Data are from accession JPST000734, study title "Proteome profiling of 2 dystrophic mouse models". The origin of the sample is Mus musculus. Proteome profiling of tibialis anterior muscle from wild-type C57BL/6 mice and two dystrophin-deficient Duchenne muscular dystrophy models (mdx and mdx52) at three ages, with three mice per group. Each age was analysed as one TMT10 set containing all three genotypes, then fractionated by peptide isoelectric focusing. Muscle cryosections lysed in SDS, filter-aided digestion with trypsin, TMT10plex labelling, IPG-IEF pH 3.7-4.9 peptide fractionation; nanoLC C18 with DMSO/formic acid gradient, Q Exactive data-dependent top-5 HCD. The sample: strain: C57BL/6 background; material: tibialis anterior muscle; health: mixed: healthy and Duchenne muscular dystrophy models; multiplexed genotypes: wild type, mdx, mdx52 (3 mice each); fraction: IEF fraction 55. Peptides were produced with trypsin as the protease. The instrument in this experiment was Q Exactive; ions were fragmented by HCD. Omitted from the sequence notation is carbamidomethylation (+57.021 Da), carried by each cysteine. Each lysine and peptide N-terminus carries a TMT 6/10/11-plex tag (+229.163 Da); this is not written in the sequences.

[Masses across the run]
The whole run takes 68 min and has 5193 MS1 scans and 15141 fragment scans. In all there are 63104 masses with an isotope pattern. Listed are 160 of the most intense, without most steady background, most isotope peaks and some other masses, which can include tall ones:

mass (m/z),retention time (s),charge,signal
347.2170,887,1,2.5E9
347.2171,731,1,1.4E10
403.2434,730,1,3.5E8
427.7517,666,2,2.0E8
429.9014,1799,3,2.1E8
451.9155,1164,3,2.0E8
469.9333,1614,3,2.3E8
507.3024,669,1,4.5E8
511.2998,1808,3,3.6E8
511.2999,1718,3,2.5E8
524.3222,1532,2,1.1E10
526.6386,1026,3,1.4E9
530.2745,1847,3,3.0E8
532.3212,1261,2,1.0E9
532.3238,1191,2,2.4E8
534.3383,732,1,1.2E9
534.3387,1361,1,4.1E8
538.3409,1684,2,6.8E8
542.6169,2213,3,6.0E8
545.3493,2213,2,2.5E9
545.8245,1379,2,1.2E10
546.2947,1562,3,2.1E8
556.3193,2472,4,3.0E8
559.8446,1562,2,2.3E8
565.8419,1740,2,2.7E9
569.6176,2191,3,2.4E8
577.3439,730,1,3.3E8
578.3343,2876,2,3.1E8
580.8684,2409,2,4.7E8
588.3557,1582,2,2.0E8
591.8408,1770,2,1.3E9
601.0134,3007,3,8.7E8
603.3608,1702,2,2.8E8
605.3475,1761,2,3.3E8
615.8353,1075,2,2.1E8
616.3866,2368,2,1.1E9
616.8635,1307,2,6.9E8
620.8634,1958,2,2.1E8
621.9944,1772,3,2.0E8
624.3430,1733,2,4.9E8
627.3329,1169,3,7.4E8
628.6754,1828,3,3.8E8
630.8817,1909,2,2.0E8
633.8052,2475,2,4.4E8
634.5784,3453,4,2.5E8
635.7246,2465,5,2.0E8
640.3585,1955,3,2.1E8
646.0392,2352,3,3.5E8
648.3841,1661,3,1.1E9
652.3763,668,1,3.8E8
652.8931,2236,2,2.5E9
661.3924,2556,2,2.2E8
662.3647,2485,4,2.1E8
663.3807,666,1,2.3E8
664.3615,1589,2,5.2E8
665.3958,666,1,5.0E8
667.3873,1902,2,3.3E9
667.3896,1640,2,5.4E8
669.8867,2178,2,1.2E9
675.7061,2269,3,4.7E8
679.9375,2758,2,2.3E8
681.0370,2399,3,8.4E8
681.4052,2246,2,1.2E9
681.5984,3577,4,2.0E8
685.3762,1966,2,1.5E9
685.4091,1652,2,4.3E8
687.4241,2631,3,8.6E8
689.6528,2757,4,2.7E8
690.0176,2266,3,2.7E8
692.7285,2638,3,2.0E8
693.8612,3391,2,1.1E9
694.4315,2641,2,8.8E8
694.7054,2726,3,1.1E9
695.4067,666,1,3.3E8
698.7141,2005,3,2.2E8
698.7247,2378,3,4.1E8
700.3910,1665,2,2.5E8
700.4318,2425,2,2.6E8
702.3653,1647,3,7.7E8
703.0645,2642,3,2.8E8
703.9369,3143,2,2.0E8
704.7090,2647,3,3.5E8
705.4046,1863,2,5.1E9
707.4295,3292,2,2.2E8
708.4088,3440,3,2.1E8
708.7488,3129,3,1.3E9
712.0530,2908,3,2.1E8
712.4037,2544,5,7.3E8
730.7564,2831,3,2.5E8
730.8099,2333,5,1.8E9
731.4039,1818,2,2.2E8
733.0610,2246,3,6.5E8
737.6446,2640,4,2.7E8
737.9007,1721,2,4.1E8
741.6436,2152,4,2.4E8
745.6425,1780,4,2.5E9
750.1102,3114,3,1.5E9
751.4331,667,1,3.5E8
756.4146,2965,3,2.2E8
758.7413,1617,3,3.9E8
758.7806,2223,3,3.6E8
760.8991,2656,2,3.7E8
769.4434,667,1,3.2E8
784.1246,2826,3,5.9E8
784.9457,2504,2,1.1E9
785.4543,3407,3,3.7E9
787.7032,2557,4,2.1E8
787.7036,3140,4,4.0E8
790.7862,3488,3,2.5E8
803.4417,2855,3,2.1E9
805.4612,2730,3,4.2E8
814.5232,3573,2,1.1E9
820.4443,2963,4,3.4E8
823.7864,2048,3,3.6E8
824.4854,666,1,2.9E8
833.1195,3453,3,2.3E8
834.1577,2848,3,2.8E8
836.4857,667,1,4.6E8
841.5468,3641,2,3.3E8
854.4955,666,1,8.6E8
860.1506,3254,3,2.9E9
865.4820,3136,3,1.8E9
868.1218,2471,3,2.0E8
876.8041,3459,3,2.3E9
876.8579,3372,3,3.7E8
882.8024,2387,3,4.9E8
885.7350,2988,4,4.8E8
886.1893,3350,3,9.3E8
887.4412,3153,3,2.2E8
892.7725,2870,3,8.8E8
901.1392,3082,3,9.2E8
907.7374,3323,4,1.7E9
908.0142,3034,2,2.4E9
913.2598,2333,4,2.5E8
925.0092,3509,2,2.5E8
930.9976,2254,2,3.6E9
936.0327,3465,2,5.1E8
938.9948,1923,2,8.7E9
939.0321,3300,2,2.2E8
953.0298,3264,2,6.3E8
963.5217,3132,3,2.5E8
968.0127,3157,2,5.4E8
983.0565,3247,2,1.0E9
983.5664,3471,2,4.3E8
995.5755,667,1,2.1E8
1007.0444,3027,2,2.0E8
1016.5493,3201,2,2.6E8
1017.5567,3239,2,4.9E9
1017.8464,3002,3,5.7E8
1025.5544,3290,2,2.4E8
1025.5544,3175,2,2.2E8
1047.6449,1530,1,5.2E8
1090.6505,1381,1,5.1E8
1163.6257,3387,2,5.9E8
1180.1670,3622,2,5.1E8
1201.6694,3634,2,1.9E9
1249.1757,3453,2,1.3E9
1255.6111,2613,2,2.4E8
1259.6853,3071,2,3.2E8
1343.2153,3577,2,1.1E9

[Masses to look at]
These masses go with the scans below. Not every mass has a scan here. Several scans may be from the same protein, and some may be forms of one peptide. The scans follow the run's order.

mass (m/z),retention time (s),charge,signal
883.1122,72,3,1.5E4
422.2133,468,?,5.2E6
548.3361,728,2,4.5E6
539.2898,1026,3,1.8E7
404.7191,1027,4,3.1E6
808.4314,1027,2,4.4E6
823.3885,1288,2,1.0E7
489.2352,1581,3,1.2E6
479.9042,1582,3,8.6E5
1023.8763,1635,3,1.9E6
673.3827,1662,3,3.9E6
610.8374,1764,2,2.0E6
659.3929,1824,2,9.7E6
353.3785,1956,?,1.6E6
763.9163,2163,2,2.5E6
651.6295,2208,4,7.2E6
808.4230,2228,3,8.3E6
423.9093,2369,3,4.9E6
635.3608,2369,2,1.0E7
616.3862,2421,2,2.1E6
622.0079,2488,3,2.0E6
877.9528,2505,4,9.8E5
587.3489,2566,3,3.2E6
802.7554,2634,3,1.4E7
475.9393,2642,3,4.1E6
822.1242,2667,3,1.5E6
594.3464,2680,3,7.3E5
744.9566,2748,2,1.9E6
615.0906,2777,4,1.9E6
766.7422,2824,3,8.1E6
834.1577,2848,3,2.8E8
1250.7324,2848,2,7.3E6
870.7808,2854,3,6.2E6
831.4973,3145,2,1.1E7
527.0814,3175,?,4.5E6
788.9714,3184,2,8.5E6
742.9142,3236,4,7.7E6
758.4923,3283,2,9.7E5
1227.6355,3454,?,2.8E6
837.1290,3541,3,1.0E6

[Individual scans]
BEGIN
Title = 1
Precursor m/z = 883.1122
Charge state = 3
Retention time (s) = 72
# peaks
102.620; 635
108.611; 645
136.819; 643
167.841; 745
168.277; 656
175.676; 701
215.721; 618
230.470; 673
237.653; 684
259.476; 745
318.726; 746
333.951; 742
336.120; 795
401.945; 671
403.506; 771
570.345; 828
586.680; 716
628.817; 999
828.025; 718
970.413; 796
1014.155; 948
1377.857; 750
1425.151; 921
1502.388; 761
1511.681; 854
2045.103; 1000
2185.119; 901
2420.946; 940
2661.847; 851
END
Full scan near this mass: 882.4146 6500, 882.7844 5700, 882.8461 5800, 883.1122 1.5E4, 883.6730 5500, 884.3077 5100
Assignments: no ion series assigned
What it could be: no confident match

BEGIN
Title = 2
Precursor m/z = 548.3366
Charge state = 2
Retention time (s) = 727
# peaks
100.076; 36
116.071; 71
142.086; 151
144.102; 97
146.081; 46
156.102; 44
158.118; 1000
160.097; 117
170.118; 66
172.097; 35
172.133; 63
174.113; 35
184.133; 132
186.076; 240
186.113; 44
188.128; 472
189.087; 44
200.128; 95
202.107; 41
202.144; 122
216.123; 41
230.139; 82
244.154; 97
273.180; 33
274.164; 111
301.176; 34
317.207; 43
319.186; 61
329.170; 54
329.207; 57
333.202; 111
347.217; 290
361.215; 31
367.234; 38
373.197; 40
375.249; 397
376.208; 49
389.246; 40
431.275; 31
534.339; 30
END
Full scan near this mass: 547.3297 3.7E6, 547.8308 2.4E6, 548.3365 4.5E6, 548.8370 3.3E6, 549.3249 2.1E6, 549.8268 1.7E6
Assignments: no ion series assigned
What it could be: no reliable match

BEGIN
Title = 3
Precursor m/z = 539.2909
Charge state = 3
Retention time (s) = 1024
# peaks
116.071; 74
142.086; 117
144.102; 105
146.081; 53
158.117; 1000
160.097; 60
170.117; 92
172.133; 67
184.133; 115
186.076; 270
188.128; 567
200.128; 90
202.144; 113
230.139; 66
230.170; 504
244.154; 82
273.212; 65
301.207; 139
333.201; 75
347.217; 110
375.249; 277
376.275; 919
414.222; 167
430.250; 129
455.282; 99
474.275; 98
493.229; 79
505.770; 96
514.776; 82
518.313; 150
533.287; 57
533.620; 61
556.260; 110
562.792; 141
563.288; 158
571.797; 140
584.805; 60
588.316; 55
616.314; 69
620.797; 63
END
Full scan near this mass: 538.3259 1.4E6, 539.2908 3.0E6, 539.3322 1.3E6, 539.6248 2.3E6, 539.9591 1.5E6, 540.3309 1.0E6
Assignments: y(1) +K at 376.28, b(1) +A at 301.21, b(2) +E at 430.25, b(6)²⁺ at 563.29, b(7)²⁺ +D at 620.80, y(2)-NH3 at 474.28, y(3)-NH3 at 588.32, y(6)-H2O²⁺ at 584.81, a(1) at 273.21, precursor-H2O³⁺ at 533.29, precursor-NH3³⁺ at 533.62, intact tag at 230.17
What it could be: {"AEADKNDK and a calcium ion in place of two protons (+37.947 Da), position not fixed by the fragments": "90%"}

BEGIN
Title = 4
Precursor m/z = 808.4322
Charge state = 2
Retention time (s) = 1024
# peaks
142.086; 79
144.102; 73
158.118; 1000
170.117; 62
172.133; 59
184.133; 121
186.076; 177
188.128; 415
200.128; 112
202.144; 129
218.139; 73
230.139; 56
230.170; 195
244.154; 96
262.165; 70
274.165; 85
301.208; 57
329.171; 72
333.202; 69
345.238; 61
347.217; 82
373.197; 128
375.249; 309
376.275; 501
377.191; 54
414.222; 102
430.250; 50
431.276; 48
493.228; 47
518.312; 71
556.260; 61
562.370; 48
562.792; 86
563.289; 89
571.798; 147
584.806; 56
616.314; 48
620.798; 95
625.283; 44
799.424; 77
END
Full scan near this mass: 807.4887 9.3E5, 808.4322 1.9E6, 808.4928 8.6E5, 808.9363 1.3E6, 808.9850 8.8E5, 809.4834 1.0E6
Same neutral mass as scan 3, in a different charge state and at about the same time. Shared peaks include scan 3's b(1), b(2), b(6)²⁺, b(7)²⁺ and y(1).
Assignments: y(1) +K at 376.28, b(1) +A at 301.21, b(2) +E at 430.25, b(6)²⁺ at 563.29, b(7)²⁺ +D at 620.80, y(6)-H2O²⁺ at 584.81, precursor-H2O²⁺ at 799.42, intact tag at 230.17
What it could be: {"AEADKNDK, carrying a calcium ion in place of two protons (+37.947 Da) at an undetermined site": "90%"}

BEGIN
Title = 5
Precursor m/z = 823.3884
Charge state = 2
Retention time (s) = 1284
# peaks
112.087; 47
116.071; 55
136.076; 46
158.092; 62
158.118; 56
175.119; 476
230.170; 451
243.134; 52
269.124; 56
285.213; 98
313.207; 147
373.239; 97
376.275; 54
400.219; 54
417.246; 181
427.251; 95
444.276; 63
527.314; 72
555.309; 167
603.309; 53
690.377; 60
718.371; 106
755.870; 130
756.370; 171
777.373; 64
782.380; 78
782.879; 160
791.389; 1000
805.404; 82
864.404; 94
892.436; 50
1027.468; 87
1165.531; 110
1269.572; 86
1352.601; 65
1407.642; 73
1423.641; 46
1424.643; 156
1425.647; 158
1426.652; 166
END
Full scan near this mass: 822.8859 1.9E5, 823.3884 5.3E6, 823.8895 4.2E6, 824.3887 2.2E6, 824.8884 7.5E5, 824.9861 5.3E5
Assignments: y(1) +R at 175.12, y(3) +LE at 417.25, y(5) +GE at 603.31, y(7) +SS at 777.37, y(8) +S at 864.40, y(9) +Y at 1027.47, y(11) +NQ at 1269.57, y(1)-NH3 at 158.09, y(3)-NH3 at 400.22, b(2)-CH4SO at 427.25, b(3)-CH4SO at 555.31, b(4)-CH4SO at 718.37, b(5)-CH4SO at 805.40, b(6)-CH4SO at 892.44, b(9)-CH4SO at 1165.53, precursor-CH4SO²⁺ at 791.39, imm(R-NH3) at 112.09, imm(Y) at 136.08, intact tag at 230.17
What it could be: {"M(ox)NQYSSSGELER": "99%"}

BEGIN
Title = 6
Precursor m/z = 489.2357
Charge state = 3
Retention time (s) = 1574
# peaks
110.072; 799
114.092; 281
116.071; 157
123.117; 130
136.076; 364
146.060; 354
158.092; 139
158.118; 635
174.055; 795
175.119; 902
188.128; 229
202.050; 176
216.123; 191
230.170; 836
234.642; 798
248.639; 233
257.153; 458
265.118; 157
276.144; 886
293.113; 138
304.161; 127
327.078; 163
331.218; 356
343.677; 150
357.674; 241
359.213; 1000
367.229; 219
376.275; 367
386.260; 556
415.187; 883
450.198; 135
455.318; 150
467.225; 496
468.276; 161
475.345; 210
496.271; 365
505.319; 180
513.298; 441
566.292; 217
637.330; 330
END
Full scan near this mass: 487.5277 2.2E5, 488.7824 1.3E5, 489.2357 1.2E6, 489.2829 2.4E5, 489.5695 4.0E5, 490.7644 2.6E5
Assignments: y(1) +R at 175.12, y(2) +E at 304.16, y(3) +Y at 467.23, y(4) +V at 566.29, y(5) +A at 637.33, b(1) +E at 359.21, b(2) +H at 496.27, b(2)²⁺ at 248.64, b(3)²⁺ +W(diox) at 357.67, b(4)²⁺ +D at 415.19, y(1)-NH3 at 158.09, y(3)-NH3 at 450.20, a(1) at 331.22, a(2) at 468.28, internal YE-CO at 265.12, internal YE at 293.11, imm(H) at 110.07, imm(Y) at 136.08, intact tag at 230.17
What it could be: {"EHW(diox)DAVYER": "90%"}

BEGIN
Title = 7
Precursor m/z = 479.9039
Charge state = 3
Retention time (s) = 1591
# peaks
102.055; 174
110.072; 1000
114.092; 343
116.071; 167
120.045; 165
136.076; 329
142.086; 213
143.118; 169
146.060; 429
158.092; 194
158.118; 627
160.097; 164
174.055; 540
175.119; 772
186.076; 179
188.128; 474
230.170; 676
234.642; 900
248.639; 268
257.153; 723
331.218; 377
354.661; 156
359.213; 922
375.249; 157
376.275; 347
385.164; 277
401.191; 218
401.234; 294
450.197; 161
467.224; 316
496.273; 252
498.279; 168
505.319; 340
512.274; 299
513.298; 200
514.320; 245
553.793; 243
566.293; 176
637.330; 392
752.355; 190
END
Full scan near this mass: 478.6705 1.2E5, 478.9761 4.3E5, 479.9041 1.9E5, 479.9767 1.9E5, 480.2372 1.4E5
Relative to scan 6, this peptide measures about 28.00 Da lighter. The peaks in common include scan 6's b(1), b(2), b(2)²⁺, y(1), y(3), y(4) and y(5). Shifted by that mass, divided by the ion's charge: scan 6's b(4)²⁺ to 401.19.
Assignments: y(1) +R at 175.12, y(3) +YE at 467.22, y(4) +V at 566.29, y(5) +A at 637.33, y(6) +D at 752.36, b(1) +E at 359.21, b(2) +H at 496.27, b(2)²⁺ at 248.64, b(4)²⁺ +W(kyn)D at 401.19, y(1)-NH3 at 158.09, y(3)-NH3 at 450.20, a(1) at 331.22, imm(E) at 102.06, imm(H) at 110.07, imm(Y) at 136.08, intact tag at 230.17
What it could be: {"EHW(kyn)DAVYER": "90%"}

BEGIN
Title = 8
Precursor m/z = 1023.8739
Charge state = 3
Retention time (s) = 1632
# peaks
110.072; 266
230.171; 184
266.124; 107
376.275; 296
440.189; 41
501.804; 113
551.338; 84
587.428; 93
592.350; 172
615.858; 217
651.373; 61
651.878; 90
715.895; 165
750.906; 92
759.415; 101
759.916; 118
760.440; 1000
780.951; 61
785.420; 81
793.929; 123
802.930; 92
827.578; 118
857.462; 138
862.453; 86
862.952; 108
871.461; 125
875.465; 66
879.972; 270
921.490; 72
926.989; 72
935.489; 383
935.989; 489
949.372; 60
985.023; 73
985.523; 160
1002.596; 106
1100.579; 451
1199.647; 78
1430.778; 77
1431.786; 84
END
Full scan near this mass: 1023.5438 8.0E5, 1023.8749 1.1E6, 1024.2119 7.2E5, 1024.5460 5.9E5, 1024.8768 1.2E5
Assignments: y(1) +K at 376.28, y(3) +SE at 592.35, y(5) +PA at 760.44, y(6) +D at 875.47, y(8) +PQ at 1100.58, y(9) +V at 1199.65, b(1) +K at 587.43, b(5) at 1002.60, b(5)²⁺ at 501.80, b(6)²⁺ +V at 551.34, b(7)²⁺ +E at 615.86, b(8)²⁺ +A at 651.37, b(9) +E at 1430.78, b(9)²⁺ at 715.90, b(10)²⁺ +S at 759.42, b(11)²⁺ +S at 802.93, b(12)²⁺ +H at 871.46, b(13)²⁺ +Q at 935.49, b(14)²⁺ +V at 985.02, y(6)-H2O at 857.46, y(7)-H2O at 985.52, b(10)-NH3²⁺ at 750.91, b(11)-H2O²⁺ at 793.93, b(12)-H2O²⁺ at 862.45, b(12)-NH3²⁺ at 862.95, internal HQ at 266.12, internal SSHQ at 440.19, imm(H) at 110.07, intact tag at 230.17, b(8)²⁺ isotope at 651.88, b(10)²⁺ isotope at 759.92, b(13)²⁺ isotope at 935.99, b(9) isotope at 1431.79
What it could be: {"KQESAVEAESSHQVPQDPASEK selected as M+1": "98%"}

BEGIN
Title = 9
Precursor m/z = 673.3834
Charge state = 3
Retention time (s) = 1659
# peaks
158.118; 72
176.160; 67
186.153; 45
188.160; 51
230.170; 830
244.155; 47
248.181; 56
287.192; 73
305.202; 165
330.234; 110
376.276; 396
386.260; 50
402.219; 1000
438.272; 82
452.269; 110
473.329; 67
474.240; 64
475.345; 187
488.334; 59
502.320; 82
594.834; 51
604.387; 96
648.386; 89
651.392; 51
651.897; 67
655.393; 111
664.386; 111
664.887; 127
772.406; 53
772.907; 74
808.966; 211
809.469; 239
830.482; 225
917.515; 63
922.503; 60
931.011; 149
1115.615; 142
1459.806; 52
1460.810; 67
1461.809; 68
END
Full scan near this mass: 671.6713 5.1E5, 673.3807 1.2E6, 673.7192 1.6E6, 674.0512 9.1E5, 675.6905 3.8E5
Assignments: y(1) +K at 376.28, y(2) +V at 475.35, y(3) +E at 604.39, y(5) +PE at 830.48, y(6) +S at 917.52, y(8) +PT at 1115.62, y(11)²⁺ +GSK at 808.97, b(1) +G at 287.19, b(2) +N(deam) at 402.22, b(5)²⁺ +GSK at 452.27, b(8)²⁺ +PTS at 594.83, b(11)²⁺ +PEE at 772.41, internal GSK at 502.32, intact tag at 230.17, b(11)²⁺ isotope at 772.91, y(11)²⁺ isotope at 809.47
What it could be: {"GN(deam)GSKPTSPEEVK": "99%"}

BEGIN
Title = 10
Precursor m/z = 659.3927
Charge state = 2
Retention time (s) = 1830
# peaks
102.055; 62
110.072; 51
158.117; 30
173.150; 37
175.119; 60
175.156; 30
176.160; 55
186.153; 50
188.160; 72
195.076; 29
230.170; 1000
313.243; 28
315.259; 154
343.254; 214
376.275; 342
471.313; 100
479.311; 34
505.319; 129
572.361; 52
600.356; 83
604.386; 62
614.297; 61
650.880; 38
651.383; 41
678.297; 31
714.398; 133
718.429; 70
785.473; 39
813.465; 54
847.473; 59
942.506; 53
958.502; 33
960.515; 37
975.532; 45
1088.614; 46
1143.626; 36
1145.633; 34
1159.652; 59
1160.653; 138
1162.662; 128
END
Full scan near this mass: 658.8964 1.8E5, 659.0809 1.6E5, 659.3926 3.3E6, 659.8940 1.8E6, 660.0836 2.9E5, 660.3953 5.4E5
Assignments: y(1) +K at 376.28, y(2) +E at 505.32, y(3) +V at 604.39, y(4) +N at 718.43, y(5) +E at 847.47, y(6) +Q at 975.53, b(1) +L at 343.25, b(2) +Q at 471.31, b(3) +E at 600.36, b(4) +N at 714.40, b(5) +V at 813.47, b(6) +E at 942.51, y(6)-NH3 at 958.50, a(1) at 315.26, a(3) at 572.36, a(5) at 785.47, precursor-NH3²⁺ at 650.88, imm(E) at 102.06, intact tag at 230.17, precursor-NH3²⁺ isotope at 651.38
What it could be: {"LQENVEK": "85%", "IQENVEK": "15%"}
These differ only by I and L, which have the same mass.

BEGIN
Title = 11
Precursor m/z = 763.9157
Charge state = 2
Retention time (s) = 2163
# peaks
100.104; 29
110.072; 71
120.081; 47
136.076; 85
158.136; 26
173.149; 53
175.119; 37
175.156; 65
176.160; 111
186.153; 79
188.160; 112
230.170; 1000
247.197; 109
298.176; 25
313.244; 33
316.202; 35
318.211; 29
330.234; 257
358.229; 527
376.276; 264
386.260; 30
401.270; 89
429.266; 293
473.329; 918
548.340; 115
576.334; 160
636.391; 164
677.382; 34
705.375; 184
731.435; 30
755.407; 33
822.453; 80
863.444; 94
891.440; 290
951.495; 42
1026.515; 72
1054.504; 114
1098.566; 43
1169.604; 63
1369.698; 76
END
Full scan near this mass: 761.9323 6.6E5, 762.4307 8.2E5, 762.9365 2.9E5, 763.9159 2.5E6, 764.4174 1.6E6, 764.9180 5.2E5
Assignments: y(1) +K at 376.28, y(2) +P at 473.33, y(3) +Y at 636.39, y(5) +GE at 822.45, y(6) +E at 951.50, y(7) +F at 1098.57, y(8) +A at 1169.60, b(1) +Q at 358.23, b(2) +A at 429.27, b(3) +F at 576.33, b(4) +E at 705.38, b(6) +GE at 891.44, b(7) +Y at 1054.50, a(1) at 330.23, a(2) at 401.27, a(3) at 548.34, a(4) at 677.38, a(6) at 863.44, a(7) at 1026.52, precursor-NH3²⁺ at 755.41, imm(F) at 120.08, imm(Y) at 136.08, intact tag at 230.17
What it could be: {"QAFEGEYPK": "99%"}

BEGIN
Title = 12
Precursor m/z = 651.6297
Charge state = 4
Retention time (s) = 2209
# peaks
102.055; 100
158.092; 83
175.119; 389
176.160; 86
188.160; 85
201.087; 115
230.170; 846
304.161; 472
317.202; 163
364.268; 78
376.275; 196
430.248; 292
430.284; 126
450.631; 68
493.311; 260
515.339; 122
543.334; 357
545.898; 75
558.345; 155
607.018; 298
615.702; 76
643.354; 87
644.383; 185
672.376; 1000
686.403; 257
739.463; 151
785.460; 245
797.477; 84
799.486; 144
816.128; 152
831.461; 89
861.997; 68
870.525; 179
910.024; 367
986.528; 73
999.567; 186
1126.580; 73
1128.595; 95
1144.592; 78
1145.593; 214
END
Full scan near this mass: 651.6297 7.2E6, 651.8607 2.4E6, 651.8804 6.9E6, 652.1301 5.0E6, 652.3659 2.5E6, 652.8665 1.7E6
Assignments: y(1) +K at 376.28, y(3)²⁺ +KK at 545.90, y(3)³⁺ at 364.27, y(6)²⁺ +EEE at 739.46, y(6)³⁺ at 493.31, y(9)²⁺ +PED at 910.02, y(9)³⁺ at 607.02, b(2) +E(me)G at 430.25, b(3) +L at 543.33, b(4) +E at 672.38, b(5) +L at 785.46, b(8) +PED at 1126.58, a(3) at 515.34, a(4) at 644.38, imm(E) at 102.06, intact tag at 230.17
What it could be: {"E(me)GLELPEDEEEKKK": "90%"}

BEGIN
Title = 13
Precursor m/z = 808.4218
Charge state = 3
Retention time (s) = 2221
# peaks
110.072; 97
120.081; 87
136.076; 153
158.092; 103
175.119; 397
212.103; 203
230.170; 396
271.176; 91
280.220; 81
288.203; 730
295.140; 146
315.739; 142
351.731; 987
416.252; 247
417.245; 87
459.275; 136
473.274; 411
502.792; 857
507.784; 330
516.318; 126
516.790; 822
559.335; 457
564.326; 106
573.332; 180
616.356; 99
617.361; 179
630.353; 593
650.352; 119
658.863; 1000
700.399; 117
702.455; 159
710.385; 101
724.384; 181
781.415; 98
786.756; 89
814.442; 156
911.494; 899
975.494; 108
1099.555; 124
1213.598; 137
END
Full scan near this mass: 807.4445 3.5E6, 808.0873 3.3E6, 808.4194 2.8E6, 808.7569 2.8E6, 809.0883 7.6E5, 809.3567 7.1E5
Assignments: y(1) +R at 175.12, y(2) +L at 288.20, y(3) +E at 417.25, y(4) +V at 516.32, y(5) +T at 617.36, y(8) +PNM(ox) at 975.49, b(2) +KD at 702.46, b(2)²⁺ at 351.73, b(3)²⁺ +E at 416.25, b(4)²⁺ +N at 473.27, b(5)²⁺ +S at 516.79, b(6)²⁺ +I at 573.33, b(7)²⁺ +N at 630.35, b(8)²⁺ +G at 658.86, b(9)²⁺ +M at 724.38, y(1)-NH3 at 158.09, y(2)-NH3 at 271.18, y(6)-CH4SO at 700.40, y(7)-CH4SO at 814.44, y(8)-CH4SO at 911.49, y(10)-CH4SO at 1099.56, y(11)-CH4SO at 1213.60, b(5)-H2O²⁺ at 507.78, b(6)-H2O²⁺ at 564.33, b(8)-NH3²⁺ at 650.35, precursor-CH4SO³⁺ at 786.76, internal PN at 212.10, intact tag at 230.17
What it could be: {"KDENSINGMPNM(ox)TVELR selected as M+1": "75%", "KDENSINGMP(ox)NMTVELR selected as M+1": "20%"}
The fragments leave the site open.

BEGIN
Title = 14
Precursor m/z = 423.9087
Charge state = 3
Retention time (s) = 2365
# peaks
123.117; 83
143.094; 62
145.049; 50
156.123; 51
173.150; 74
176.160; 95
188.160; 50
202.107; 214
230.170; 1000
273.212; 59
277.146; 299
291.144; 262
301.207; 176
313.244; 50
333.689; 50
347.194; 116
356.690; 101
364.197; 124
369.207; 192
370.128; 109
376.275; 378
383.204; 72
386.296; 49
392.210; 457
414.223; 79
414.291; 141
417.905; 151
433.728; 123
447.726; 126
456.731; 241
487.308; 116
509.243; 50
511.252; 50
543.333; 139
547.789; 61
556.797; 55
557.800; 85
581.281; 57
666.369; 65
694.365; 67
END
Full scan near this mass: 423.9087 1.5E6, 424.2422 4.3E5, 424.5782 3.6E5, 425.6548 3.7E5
Assignments: y(1) +K at 376.28, b(1) +A at 301.21, b(2) +L at 414.29, b(3) +E(ca) at 581.28, b(4) +I at 694.37, y(2)-H2O at 487.31, a(1) at 273.21, a(2) at 386.30, a(4) at 666.37, precursor-H2O³⁺ at 417.91, intact tag at 230.17
What it could be: {"ALEIAEK plus a calcium ion in place of two protons (+37.947 Da), site not determined": "90%"}

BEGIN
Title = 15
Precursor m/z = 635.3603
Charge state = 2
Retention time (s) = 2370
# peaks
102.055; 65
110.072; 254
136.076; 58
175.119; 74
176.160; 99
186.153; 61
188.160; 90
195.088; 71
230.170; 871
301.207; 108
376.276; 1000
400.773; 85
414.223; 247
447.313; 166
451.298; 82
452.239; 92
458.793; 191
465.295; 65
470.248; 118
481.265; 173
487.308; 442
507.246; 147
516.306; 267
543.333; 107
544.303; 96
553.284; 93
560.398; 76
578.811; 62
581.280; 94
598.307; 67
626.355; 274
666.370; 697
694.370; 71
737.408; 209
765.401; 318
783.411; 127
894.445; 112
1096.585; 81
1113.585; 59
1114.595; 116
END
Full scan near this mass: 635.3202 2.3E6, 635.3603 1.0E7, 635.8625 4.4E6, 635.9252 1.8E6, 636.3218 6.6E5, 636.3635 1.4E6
The same neutral mass as scan 14, in a different charge state and at about the same time. The peaks in common include that scan's b(1), b(3), b(4) and y(1).
Assignments: y(1) +K at 376.28, b(1) +A at 301.21, b(3) +LE(ca) at 581.28, b(4) +I at 694.37, b(5) +A at 765.40, b(6) +E at 894.45, y(2)-H2O at 487.31, a(3) at 553.28, a(4) at 666.37, a(5) at 737.41, precursor-H2O²⁺ at 626.36, imm(E) at 102.06, intact tag at 230.17
What it could be: {"ALEIAEK and a calcium ion in place of two protons (+37.947 Da), position not fixed by the fragments": "90%"}

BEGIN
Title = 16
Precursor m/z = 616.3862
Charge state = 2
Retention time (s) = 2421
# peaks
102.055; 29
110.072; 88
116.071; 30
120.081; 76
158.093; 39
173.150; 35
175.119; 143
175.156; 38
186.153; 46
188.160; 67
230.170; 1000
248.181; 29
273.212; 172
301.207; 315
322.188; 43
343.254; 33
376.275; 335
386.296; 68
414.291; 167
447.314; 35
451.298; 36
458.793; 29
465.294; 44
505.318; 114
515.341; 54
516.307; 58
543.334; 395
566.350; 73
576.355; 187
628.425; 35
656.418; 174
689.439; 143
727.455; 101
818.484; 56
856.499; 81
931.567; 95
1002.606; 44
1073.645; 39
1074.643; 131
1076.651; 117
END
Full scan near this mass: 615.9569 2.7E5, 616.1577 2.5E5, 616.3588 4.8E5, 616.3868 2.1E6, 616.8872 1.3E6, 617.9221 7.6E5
Against scan 14, this peptide measures about 37.95 Da lighter. The peaks in common include that scan's b(1), b(2) and y(1). Shifted by that mass: scan 14's b(3) to 543.33, b(4) to 656.42.
Assignments: y(1) +K at 376.28, y(2) +E at 505.32, y(3) +A at 576.36, y(4) +I at 689.44, y(5) +E at 818.48, y(6) +L at 931.57, b(1) +A at 301.21, b(2) +L at 414.29, b(3) +E at 543.33, b(4) +I at 656.42, b(5) +A at 727.46, b(6) +E at 856.50, a(1) at 273.21, a(2) at 386.30, a(3) at 515.34, a(4) at 628.43, imm(E) at 102.06, intact tag at 230.17
What it could be: {"ALEIAEK": "99%"}

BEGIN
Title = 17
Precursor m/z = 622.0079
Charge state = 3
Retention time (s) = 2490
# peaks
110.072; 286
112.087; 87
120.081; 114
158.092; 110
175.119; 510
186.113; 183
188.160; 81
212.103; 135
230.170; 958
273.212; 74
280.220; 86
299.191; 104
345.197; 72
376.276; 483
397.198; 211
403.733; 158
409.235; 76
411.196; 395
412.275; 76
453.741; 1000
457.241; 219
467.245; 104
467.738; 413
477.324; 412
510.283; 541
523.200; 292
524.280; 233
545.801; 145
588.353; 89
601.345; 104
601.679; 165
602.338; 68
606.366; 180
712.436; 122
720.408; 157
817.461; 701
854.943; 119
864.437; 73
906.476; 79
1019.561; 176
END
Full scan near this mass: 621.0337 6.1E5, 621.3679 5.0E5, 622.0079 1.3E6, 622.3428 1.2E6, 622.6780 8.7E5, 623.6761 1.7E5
Assignments: no ion series assigned
What it could be: no reliable match

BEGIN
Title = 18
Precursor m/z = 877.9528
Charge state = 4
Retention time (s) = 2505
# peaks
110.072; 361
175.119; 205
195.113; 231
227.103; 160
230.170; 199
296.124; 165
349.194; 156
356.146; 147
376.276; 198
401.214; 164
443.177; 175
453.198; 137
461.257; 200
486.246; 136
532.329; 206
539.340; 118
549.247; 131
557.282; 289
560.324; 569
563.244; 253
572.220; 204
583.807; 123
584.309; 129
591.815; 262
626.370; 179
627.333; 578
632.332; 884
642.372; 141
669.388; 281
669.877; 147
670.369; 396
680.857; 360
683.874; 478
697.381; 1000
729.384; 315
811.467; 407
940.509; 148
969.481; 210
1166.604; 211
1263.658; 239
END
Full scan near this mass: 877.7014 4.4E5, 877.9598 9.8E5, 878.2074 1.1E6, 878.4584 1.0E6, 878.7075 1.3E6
Assignments: y(1) +R at 175.12, y(3) +PE at 401.21, y(7) at 811.47, y(8) +E at 940.51, y(10) +PE at 1166.60, y(10)²⁺ at 583.81, y(11) +P at 1263.66, y(11)²⁺ at 632.33, y(12)²⁺ +P at 680.86, y(13)²⁺ +P at 729.38, b(3) +GSS at 461.26, b(4) +V at 560.32, b(5) +H at 697.38, b(5)²⁺ at 349.19, b(10)²⁺ at 591.82, b(11)²⁺ +A at 627.33, b(12)²⁺ +I at 683.87, b(17)²⁺ at 969.48, a(4) at 532.33, a(5) at 669.39, internal PP at 195.11, internal PE at 227.10, internal PEE at 356.15, internal PSEE at 443.18, internal PPEE at 453.20, internal PPPGH at 486.25, internal PPPGHA at 557.28, internal PSEEE at 572.22, imm(H) at 110.07, intact tag at 230.17, y(10)²⁺ isotope at 584.31
What it could be: {"GSSVHPPPGHAIPSEEELPPPPEEPVTLPER selected as M+1": "99%"}

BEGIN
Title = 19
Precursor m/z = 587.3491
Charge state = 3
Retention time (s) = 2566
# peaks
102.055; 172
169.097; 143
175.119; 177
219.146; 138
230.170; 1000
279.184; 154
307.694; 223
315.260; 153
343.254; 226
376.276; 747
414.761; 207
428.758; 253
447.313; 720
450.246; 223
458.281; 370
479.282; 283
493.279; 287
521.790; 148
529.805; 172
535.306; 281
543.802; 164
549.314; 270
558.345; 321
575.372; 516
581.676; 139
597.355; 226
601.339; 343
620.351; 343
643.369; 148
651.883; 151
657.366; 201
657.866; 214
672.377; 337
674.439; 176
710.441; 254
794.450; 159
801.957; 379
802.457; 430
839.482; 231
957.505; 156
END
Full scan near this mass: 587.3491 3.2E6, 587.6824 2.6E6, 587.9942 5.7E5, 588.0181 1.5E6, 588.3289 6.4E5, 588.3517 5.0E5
Assignments: y(1) +K at 376.28, y(2) +A at 447.31, y(3) +Q at 575.37, y(4) +V at 674.44, y(9)²⁺ at 651.88, b(1) +L at 343.25, b(2) +D at 458.28, b(3)²⁺ +R at 307.69, b(5)²⁺ +LE at 428.76, b(6)²⁺ +E at 493.28, b(7)²⁺ +T at 543.80, b(9)²⁺ +VQ at 657.37, y(3)-NH3 at 558.35, y(9)-NH3²⁺ at 643.37, b(3)-NH3 at 597.36, b(4)-NH3 at 710.44, b(5)-NH3 at 839.48, a(1) at 315.26, precursor-NH3³⁺ at 581.68, imm(E) at 102.06, intact tag at 230.17, b(9)²⁺ isotope at 657.87
What it could be: {"LDRLEETVQAK": "99%"}

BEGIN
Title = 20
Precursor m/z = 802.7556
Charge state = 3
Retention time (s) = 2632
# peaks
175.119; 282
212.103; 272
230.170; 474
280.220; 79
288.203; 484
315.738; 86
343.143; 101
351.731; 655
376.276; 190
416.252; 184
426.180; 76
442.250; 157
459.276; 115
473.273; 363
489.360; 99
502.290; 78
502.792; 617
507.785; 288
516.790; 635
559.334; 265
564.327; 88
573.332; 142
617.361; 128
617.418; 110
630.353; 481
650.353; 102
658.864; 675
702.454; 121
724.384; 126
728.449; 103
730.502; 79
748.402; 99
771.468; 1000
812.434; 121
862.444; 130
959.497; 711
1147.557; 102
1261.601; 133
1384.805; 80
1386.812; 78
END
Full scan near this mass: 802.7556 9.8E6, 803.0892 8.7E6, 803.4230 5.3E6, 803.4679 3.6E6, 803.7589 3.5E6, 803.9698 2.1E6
Assignments: y(1) +R at 175.12, y(2) +L at 288.20, y(5) +TVE at 617.36, y(6) +M at 748.40, y(7) +N at 862.44, y(8) +P at 959.50, y(10) +GM at 1147.56, y(11) +N at 1261.60, b(2) +KD at 702.45, b(2)²⁺ at 351.73, b(3)²⁺ +E at 416.25, b(4)²⁺ +N at 473.27, b(5)²⁺ +S at 516.79, b(6)²⁺ +I at 573.33, b(7)²⁺ +N at 630.35, b(8)²⁺ +G at 658.86, b(9)²⁺ +M at 724.38, b(5)-H2O²⁺ at 507.79, b(6)-H2O²⁺ at 564.33, b(8)-NH3²⁺ at 650.35, internal PN at 212.10, internal MPN at 343.14, intact tag at 230.17
What it could be: {"KDENSINGMPNMTVELR": "99%"}

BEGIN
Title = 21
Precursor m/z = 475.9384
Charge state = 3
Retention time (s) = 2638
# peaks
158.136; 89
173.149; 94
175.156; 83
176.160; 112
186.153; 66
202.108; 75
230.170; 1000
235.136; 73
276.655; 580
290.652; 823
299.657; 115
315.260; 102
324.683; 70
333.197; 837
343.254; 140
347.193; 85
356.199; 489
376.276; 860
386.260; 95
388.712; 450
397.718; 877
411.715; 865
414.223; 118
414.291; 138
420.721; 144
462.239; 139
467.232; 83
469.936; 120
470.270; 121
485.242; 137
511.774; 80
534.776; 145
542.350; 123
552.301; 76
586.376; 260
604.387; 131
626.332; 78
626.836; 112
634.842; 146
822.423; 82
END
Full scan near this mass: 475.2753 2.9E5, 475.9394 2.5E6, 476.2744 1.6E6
Assignments: y(1) +K at 376.28, y(3) +EV at 604.39, b(1) +I at 343.25, b(2) +A at 414.29, b(3) +Q at 542.35, b(5) +LE(ca) at 822.42, y(3)-H2O at 586.38, a(1) at 315.26, precursor-H2O³⁺ at 469.94, intact tag at 230.17, precursor-H2O³⁺ isotope at 470.27
What it could be: {"IAQLEEVK + a calcium ion in place of two protons (+37.947 Da) (site open)": "90%"}

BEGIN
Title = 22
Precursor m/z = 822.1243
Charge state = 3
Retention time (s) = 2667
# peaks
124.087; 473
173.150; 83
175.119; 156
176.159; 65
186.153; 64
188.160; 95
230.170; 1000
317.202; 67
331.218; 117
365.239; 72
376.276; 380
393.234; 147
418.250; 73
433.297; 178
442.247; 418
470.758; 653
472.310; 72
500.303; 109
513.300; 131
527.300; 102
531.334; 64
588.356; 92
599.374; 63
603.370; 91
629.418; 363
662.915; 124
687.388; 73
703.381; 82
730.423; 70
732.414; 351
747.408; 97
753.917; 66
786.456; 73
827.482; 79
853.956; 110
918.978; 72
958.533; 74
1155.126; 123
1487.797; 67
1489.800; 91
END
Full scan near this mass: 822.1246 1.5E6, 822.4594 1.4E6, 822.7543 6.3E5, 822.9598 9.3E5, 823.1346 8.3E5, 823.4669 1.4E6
Assignments: y(1) +K at 376.28, y(2) +G at 433.30, y(4) +PV at 629.42, y(7) +AEE at 958.53, b(1) +S at 317.20, b(2) +T at 418.25, b(3) +I at 531.33, b(5) +SE at 747.41, b(9)²⁺ at 753.92, b(11)²⁺ +AE at 853.96, b(9)-NH3 at 1489.80, intact tag at 230.17
What it could be: {"STISEIKECAEEPVGK": "99%"}

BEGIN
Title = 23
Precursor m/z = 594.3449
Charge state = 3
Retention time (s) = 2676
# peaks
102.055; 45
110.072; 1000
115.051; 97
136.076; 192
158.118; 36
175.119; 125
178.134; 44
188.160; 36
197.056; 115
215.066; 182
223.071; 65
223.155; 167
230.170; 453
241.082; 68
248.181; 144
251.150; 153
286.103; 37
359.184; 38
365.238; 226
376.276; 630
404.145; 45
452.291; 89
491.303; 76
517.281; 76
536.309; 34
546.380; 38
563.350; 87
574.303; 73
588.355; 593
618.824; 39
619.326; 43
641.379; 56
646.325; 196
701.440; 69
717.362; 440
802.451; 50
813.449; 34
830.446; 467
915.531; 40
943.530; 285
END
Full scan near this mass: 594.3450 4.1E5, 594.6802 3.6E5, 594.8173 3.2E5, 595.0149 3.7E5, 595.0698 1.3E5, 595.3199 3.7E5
Assignments: y(1) +K at 376.28, y(2) +D at 491.30, y(3) +P at 588.36, y(4) +L at 701.44, b(3) +SAE at 517.28, b(4) +E at 646.33, b(5) +A at 717.36, b(6) +L at 830.45, b(7) +I at 943.53, a(6) at 802.45, a(7) at 915.53, internal IH-CO at 223.16, internal IH at 251.15, imm(E) at 102.06, imm(H) at 110.07, intact tag at 230.17
What it could be: {"SAEEALIHLPDK": "99%"}

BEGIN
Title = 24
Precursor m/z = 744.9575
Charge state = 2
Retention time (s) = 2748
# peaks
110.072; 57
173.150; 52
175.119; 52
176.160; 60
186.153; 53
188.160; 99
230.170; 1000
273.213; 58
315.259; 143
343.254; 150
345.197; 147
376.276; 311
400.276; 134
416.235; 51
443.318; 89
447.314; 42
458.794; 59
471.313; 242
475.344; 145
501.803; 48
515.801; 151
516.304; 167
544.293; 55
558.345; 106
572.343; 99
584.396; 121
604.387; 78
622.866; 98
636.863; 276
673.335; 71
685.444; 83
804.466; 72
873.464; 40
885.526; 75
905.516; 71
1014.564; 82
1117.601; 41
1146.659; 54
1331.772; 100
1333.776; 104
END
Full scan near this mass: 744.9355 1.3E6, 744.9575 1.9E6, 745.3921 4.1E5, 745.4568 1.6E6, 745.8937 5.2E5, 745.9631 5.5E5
Assignments: y(1) +K at 376.28, y(2) +V at 475.34, y(3) +E at 604.39, y(5) +AE at 804.47, y(6) +T at 905.52, y(9) +GAL at 1146.66, b(1) +L at 343.25, b(2) +G at 400.28, b(3) +A at 471.31, b(4) +L at 584.40, b(5) +T at 685.44, b(7) +AE at 885.53, b(8) +E at 1014.56, a(1) at 315.26, a(3) at 443.32, intact tag at 230.17
What it could be: {"LGALTAEEVK": "99%"}

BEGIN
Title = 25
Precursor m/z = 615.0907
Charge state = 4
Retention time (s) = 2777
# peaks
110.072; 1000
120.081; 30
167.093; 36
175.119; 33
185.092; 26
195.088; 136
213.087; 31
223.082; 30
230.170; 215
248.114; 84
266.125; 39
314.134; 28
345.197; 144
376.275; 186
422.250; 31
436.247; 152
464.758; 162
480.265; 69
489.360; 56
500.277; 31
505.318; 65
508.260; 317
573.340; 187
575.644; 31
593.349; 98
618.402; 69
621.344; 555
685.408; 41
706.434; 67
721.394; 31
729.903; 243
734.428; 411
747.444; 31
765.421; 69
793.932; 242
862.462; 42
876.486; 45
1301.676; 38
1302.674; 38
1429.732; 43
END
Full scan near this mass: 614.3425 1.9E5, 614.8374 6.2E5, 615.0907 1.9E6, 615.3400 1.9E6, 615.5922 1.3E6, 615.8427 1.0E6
Assignments: y(1) +K at 376.28, y(2) +E at 505.32, y(3) +L at 618.40, y(4) +E at 747.44, y(5) +E at 876.49, y(7)²⁺ +IR at 573.34, y(10)²⁺ +PSE at 729.90, y(11)²⁺ +A at 765.42, y(12)²⁺ +G at 793.93, y(13)²⁺ +H at 862.46, b(1) +D at 345.20, b(2) +Y at 508.26, b(3) +L at 621.34, b(4) +L at 734.43, b(5)²⁺ +H at 436.25, b(6)²⁺ +G at 464.76, b(7)²⁺ +A at 500.28, y(10)-NH3²⁺ at 721.39, a(2) at 480.27, a(3) at 593.35, a(4) at 706.43, internal HG-CO at 167.09, internal PS at 185.09, internal HG at 195.09, internal HGA at 266.13, internal PSE at 314.13, imm(H) at 110.07, intact tag at 230.17
What it could be: {"DYLLHGAPSEIREELEK": "99%"}

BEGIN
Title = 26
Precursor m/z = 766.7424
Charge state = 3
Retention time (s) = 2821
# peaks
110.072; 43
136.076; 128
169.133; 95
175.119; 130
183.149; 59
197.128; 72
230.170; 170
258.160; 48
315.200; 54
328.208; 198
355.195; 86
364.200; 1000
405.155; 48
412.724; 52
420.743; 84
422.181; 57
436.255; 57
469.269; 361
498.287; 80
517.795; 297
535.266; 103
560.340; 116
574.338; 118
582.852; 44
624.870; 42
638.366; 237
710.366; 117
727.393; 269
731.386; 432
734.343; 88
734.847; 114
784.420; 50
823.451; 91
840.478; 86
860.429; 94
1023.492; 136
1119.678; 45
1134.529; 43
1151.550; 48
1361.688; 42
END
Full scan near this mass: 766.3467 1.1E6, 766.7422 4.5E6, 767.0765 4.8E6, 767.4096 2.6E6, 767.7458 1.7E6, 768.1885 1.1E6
Assignments: y(1) +R at 175.12, y(3) +CS at 422.18, y(4) +L at 535.27, y(6) +PV at 731.39, y(7) +E at 860.43, y(8) +Y at 1023.49, y(9) +Q at 1151.55, y(11) +PI at 1361.69, b(2)²⁺ +ER at 258.16, b(4) +PD at 727.39, b(4)²⁺ at 364.20, b(5) +L at 840.48, b(5)²⁺ at 420.74, b(6)²⁺ +P at 469.27, b(7)²⁺ +P at 517.80, b(8)²⁺ +I at 574.34, b(9)²⁺ +Q at 638.37, b(11)²⁺ +YE at 784.42, y(3)-NH3 at 405.16, y(9)-NH3 at 1134.53, b(2)-NH3 at 498.29, b(4)-NH3 at 710.37, b(4)-H2O²⁺ at 355.20, b(5)-NH3 at 823.45, internal PV-CO at 169.13, internal PV at 197.13, internal PPIQ at 436.26, imm(Y) at 136.08, intact tag at 230.17
What it could be: {"ERPDLPPIQYEPVLCSR": "99%"}

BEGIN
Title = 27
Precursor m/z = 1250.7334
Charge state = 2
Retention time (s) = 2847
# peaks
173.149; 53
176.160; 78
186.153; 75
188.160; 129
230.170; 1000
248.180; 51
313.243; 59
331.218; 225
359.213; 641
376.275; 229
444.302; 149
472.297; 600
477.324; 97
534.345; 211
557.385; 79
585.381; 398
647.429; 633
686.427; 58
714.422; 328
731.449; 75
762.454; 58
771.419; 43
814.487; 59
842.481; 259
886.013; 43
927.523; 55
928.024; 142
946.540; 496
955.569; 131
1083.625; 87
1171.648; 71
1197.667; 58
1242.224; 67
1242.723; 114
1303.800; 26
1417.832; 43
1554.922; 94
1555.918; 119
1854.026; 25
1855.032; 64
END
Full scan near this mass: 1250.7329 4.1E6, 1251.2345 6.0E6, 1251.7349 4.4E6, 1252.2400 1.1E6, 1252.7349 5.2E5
Assignments: y(1) +K at 376.28, y(2) +T at 477.32, y(3) +G at 534.35, y(4) +L at 647.43, y(5) +D at 762.45, y(7) +PS at 946.54, y(8) +K at 1303.80, y(9) +N at 1417.83, b(1) +E at 359.21, b(2) +L at 472.30, b(3) +I at 585.38, b(4) +E at 714.42, b(5) +Q at 842.48, b(6) +L at 955.57, b(7) +Q at 1083.63, b(8) +N at 1197.67, b(9) +K at 1554.92, b(12) +PSD at 1854.03, b(12)²⁺ at 927.52, a(1) at 331.22, a(2) at 444.30, a(3) at 557.39, a(4) at 686.43, a(5) at 814.49, precursor-NH3²⁺ at 1242.22, intact tag at 230.17, precursor-NH3²⁺ isotope at 1242.72, b(9) isotope at 1555.92
What it could be: {"ELIEQLQNKPSDLGTK": "99%"}

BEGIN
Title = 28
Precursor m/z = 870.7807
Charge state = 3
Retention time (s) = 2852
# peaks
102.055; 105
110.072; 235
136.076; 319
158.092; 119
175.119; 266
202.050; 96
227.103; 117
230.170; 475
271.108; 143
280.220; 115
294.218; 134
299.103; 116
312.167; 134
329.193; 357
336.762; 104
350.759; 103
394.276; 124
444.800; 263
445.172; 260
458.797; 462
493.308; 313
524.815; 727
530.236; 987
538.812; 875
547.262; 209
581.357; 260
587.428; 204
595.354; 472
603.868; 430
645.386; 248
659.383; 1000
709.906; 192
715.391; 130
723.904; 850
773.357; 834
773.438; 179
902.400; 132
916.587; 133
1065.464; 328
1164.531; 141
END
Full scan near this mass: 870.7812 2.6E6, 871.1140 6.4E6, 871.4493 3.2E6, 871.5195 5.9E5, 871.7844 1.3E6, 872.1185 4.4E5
Assignments: y(1) +R at 175.12, y(3) +PG at 329.19, y(4) +W(diox) at 547.26, y(6) +PE at 773.36, y(7) +E at 902.40, y(8) +Y at 1065.46, y(9) +V at 1164.53, b(1) +K at 587.43, b(1)²⁺ at 294.22, b(2)²⁺ +L at 350.76, b(3)²⁺ +S at 394.28, b(4) +E at 916.59, b(4)²⁺ at 458.80, b(5)²⁺ +C at 538.81, b(6)²⁺ +L at 595.35, b(7)²⁺ +Q at 659.38, b(8)²⁺ +E at 723.90, b(9)²⁺ +V at 773.44, y(1)-NH3 at 158.09, y(3)-NH3 at 312.17, y(4)-NH3 at 530.24, b(8)-NH3²⁺ at 715.39, internal EP at 227.10, internal PEW(diox) at 445.17, imm(E) at 102.06, imm(Y) at 136.08, intact tag at 230.17
What it could be: {"KLSECLQEVYEPEW(diox)PGR": "90%"}

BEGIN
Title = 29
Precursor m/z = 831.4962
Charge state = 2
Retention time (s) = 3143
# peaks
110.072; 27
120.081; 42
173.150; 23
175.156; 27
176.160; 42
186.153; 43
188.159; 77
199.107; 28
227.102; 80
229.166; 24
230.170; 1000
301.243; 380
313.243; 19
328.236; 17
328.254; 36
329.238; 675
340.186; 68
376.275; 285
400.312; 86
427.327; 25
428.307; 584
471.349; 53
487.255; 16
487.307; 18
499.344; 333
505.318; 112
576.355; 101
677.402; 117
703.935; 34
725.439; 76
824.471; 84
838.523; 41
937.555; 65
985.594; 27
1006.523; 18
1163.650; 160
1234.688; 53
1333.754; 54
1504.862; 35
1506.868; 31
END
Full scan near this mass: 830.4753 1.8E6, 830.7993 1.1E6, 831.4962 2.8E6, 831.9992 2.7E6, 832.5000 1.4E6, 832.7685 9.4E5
Assignments: y(1) +K at 376.28, y(2) +E at 505.32, y(3) +A at 576.36, y(4) +T at 677.40, y(5) +F at 824.47, y(6) +L at 937.56, y(8) +PE at 1163.65, y(9) +A at 1234.69, y(10) +V at 1333.75, b(1) +V at 329.24, b(2) +V at 428.31, b(3) +A at 499.34, b(5) +PE at 725.44, b(6) +L at 838.52, b(7) +F at 985.59, y(2)-H2O at 487.31, a(1) at 301.24, a(2) at 400.31, a(3) at 471.35, internal PE-CO at 199.11, internal PE at 227.10, internal PEL at 340.19, internal PELF at 487.26, imm(F) at 120.08, intact tag at 230.17
What it could be: {"VVAPELFTAEK": "99%"}

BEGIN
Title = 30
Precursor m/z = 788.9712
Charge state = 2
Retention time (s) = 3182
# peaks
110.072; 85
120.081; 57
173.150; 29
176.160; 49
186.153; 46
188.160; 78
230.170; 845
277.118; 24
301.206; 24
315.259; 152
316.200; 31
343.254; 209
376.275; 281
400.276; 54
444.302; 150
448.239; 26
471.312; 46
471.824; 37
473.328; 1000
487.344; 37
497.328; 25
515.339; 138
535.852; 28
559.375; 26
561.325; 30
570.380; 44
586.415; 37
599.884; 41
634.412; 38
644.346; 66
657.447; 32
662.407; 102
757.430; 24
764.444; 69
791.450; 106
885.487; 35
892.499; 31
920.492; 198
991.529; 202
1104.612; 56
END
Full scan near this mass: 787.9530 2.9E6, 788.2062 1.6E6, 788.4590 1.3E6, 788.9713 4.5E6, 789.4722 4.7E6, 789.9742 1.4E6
Assignments: y(1) +K at 376.28, y(2) +P at 473.33, y(3) +I at 586.42, y(4) +A at 657.45, b(1) +L at 343.25, b(2) +T at 444.30, b(3) +A at 515.34, b(4) +F at 662.41, b(5) +E at 791.45, b(6) +E at 920.49, b(7) +A at 991.53, b(8) +I at 1104.61, b(3)-H2O at 497.33, a(1) at 315.26, a(3) at 487.34, a(4) at 634.41, a(6) at 892.50, internal FE at 277.12, imm(F) at 120.08, intact tag at 230.17
What it could be: {"LTAFEEAIPK": "99%"}

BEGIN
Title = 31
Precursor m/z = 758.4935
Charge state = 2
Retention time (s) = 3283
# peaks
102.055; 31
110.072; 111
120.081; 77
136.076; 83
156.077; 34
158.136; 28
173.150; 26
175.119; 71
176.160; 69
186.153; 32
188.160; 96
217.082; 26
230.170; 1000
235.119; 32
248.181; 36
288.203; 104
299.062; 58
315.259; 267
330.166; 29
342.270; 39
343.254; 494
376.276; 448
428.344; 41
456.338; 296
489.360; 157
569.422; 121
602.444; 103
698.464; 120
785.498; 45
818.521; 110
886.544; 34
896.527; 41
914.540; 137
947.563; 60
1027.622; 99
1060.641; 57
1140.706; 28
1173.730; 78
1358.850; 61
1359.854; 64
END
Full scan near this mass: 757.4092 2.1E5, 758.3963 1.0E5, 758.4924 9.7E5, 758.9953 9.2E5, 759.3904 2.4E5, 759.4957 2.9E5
Assignments: y(1) +K at 376.28, y(2) +I at 489.36, y(3) +L at 602.44, y(5) +SE at 818.52, y(6) +E at 947.56, y(7) +L at 1060.64, y(8) +I at 1173.73, b(1) +I at 343.25, b(2) +I at 456.34, b(3) +L at 569.42, b(4) +E at 698.46, b(5) +S at 785.50, b(6) +E at 914.54, b(7) +L at 1027.62, b(8) +I at 1140.71, b(6)-H2O at 896.53, a(1) at 315.26, a(2) at 428.34, a(6) at 886.54, internal ES at 217.08, internal LES at 330.17, imm(E) at 102.06, intact tag at 230.17
What it could be: {"IILESELIK": "99%"}

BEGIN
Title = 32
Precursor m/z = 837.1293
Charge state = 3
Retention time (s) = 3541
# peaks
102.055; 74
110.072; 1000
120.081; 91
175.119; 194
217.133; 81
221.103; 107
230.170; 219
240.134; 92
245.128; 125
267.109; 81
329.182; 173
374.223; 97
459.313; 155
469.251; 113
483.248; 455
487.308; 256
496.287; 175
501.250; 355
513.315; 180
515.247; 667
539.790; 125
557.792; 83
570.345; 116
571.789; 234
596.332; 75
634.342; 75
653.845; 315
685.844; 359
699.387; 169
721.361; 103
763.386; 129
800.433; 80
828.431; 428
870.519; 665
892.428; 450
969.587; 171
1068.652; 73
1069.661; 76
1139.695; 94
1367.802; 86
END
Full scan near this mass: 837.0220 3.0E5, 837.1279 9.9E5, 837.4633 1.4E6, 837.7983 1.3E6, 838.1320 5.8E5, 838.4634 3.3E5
Assignments: y(1) +R at 175.12, y(4) +PLQ at 513.32, y(7) +PFL at 870.52, y(8) +V at 969.59, y(9) +V at 1068.65, y(10) +A at 1139.70, y(10)²⁺ at 570.35, y(12) +LD at 1367.80, b(2) +SG at 374.22, b(3) +I at 487.31, b(4) +M(ox) at 634.34, b(5) +E at 763.39, b(6) +E at 892.43, b(7)²⁺ +H at 515.25, b(8)²⁺ +L at 571.79, b(10)²⁺ +LD at 685.84, b(11)²⁺ +A at 721.36, y(4)-NH3 at 496.29, b(5)-CH4SO at 699.39, b(6)-CH4SO at 828.43, a(3) at 459.31, internal PF-CO at 217.13, internal PF at 245.13, internal EH at 267.11, imm(E) at 102.06, imm(H) at 110.07, imm(F) at 120.08, intact tag at 230.17, y(9) isotope at 1069.66
What it could be: {"SGIM(ox)EEHLLDAVVPFLPLQR": "99%"}

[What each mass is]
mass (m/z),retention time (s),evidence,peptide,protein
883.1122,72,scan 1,unknown,-
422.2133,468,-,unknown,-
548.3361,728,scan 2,unknown,-
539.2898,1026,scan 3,"AEADKNDK plus a calcium ion in place of two protons (+37.947 Da), site not determined",Hsp90ab1 (or a close relative)
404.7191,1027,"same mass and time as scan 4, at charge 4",AEADKNDK with a calcium ion in place of two protons (+37.947 Da); the site is not settled,Hsp90ab1 (or a close relative)
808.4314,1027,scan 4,"AEADKNDK and a calcium ion in place of two protons (+37.947 Da), position not fixed by the fragments",Hsp90ab1 (or a close relative)
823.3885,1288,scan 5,M(ox)NQYSSSGELER,Xirp2
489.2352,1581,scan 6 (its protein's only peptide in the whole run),EHW(diox)DAVYER,Eef1akmt2 (rests on one peptide)
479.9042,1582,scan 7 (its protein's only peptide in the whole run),EHW(kyn)DAVYER,Eef1akmt2 (rests on one peptide)
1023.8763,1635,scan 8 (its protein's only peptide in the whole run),KQESAVEAESSHQVPQDPASEK selected as M+1,Tacc2 (rests on one peptide)
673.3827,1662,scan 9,GN(deam)GSKPTSPEEVK,Col14a1
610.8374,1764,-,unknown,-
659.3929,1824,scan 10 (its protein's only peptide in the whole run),LQENVEK,Exoc7 (rests on one peptide)
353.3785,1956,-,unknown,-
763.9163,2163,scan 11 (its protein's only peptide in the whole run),QAFEGEYPK,Cog5 (rests on one peptide)
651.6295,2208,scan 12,E(me)GLELPEDEEEKKK,Hsp90ab1 (or a close relative)
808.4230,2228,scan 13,KDENSINGMPNM(ox)TVELR selected as M+1 (site uncertain),Agl
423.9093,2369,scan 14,ALEIAEK with a calcium ion in place of two protons (+37.947 Da); the site is not settled,Agl
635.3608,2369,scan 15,"ALEIAEK plus a calcium ion in place of two protons (+37.947 Da), site not determined",Agl
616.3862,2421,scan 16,ALEIAEK,Agl
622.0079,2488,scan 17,unknown,-
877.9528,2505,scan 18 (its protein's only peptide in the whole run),GSSVHPPPGHAIPSEEELPPPPEEPVTLPER selected as M+1,Fblim1 (rests on one peptide)
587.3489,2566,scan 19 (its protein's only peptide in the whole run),LDRLEETVQAK,Coro1a (rests on one peptide)
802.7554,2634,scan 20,KDENSINGMPNMTVELR,Agl
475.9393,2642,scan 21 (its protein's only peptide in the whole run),"IAQLEEVK plus a calcium ion in place of two protons (+37.947 Da), site not determined",Atp5pb (rests on one peptide)
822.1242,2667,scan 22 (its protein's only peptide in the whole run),STISEIKECAEEPVGK,Glg1 (rests on one peptide)
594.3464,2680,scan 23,SAEEALIHLPDK,Agl
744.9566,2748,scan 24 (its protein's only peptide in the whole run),LGALTAEEVK,Krr1 (rests on one peptide)
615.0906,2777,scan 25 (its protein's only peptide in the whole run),DYLLHGAPSEIREELEK,Dipk1a (rests on one peptide)
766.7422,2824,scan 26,ERPDLPPIQYEPVLCSR,Sec23a
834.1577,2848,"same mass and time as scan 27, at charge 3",ELIEQLQNKPSDLGTK,Stip1
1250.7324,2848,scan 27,ELIEQLQNKPSDLGTK,Stip1
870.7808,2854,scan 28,KLSECLQEVYEPEW(diox)PGR,Bin1
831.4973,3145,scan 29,VVAPELFTAEK,Agl
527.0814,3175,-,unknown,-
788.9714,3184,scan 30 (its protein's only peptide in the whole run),LTAFEEAIPK,Dnpep (rests on one peptide)
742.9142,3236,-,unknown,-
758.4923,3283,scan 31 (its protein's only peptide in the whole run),IILESELIK,Thada (rests on one peptide)
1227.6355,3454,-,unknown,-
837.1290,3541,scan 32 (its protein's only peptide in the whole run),SGIM(ox)EEHLLDAVVPFLPLQR,Tor2a (rests on one peptide)

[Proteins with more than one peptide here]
- Scans 3, 4 and 12: 2 peptides of Heat shock protein HSP 90-beta (Hsp90ab1, P11499). These scans cover residues 539-552 and 642-649 of its 724 residues. Each could also come from a close relative.
- Scans 13, 14, 15, 16, 20, 23 and 29: 4 peptides of Glycogen debranching enzyme (Agl, F8VPN4). These scans cover residues 440-451, 791-807, 1386-1396 and 1400-1406 of its 1532 residues.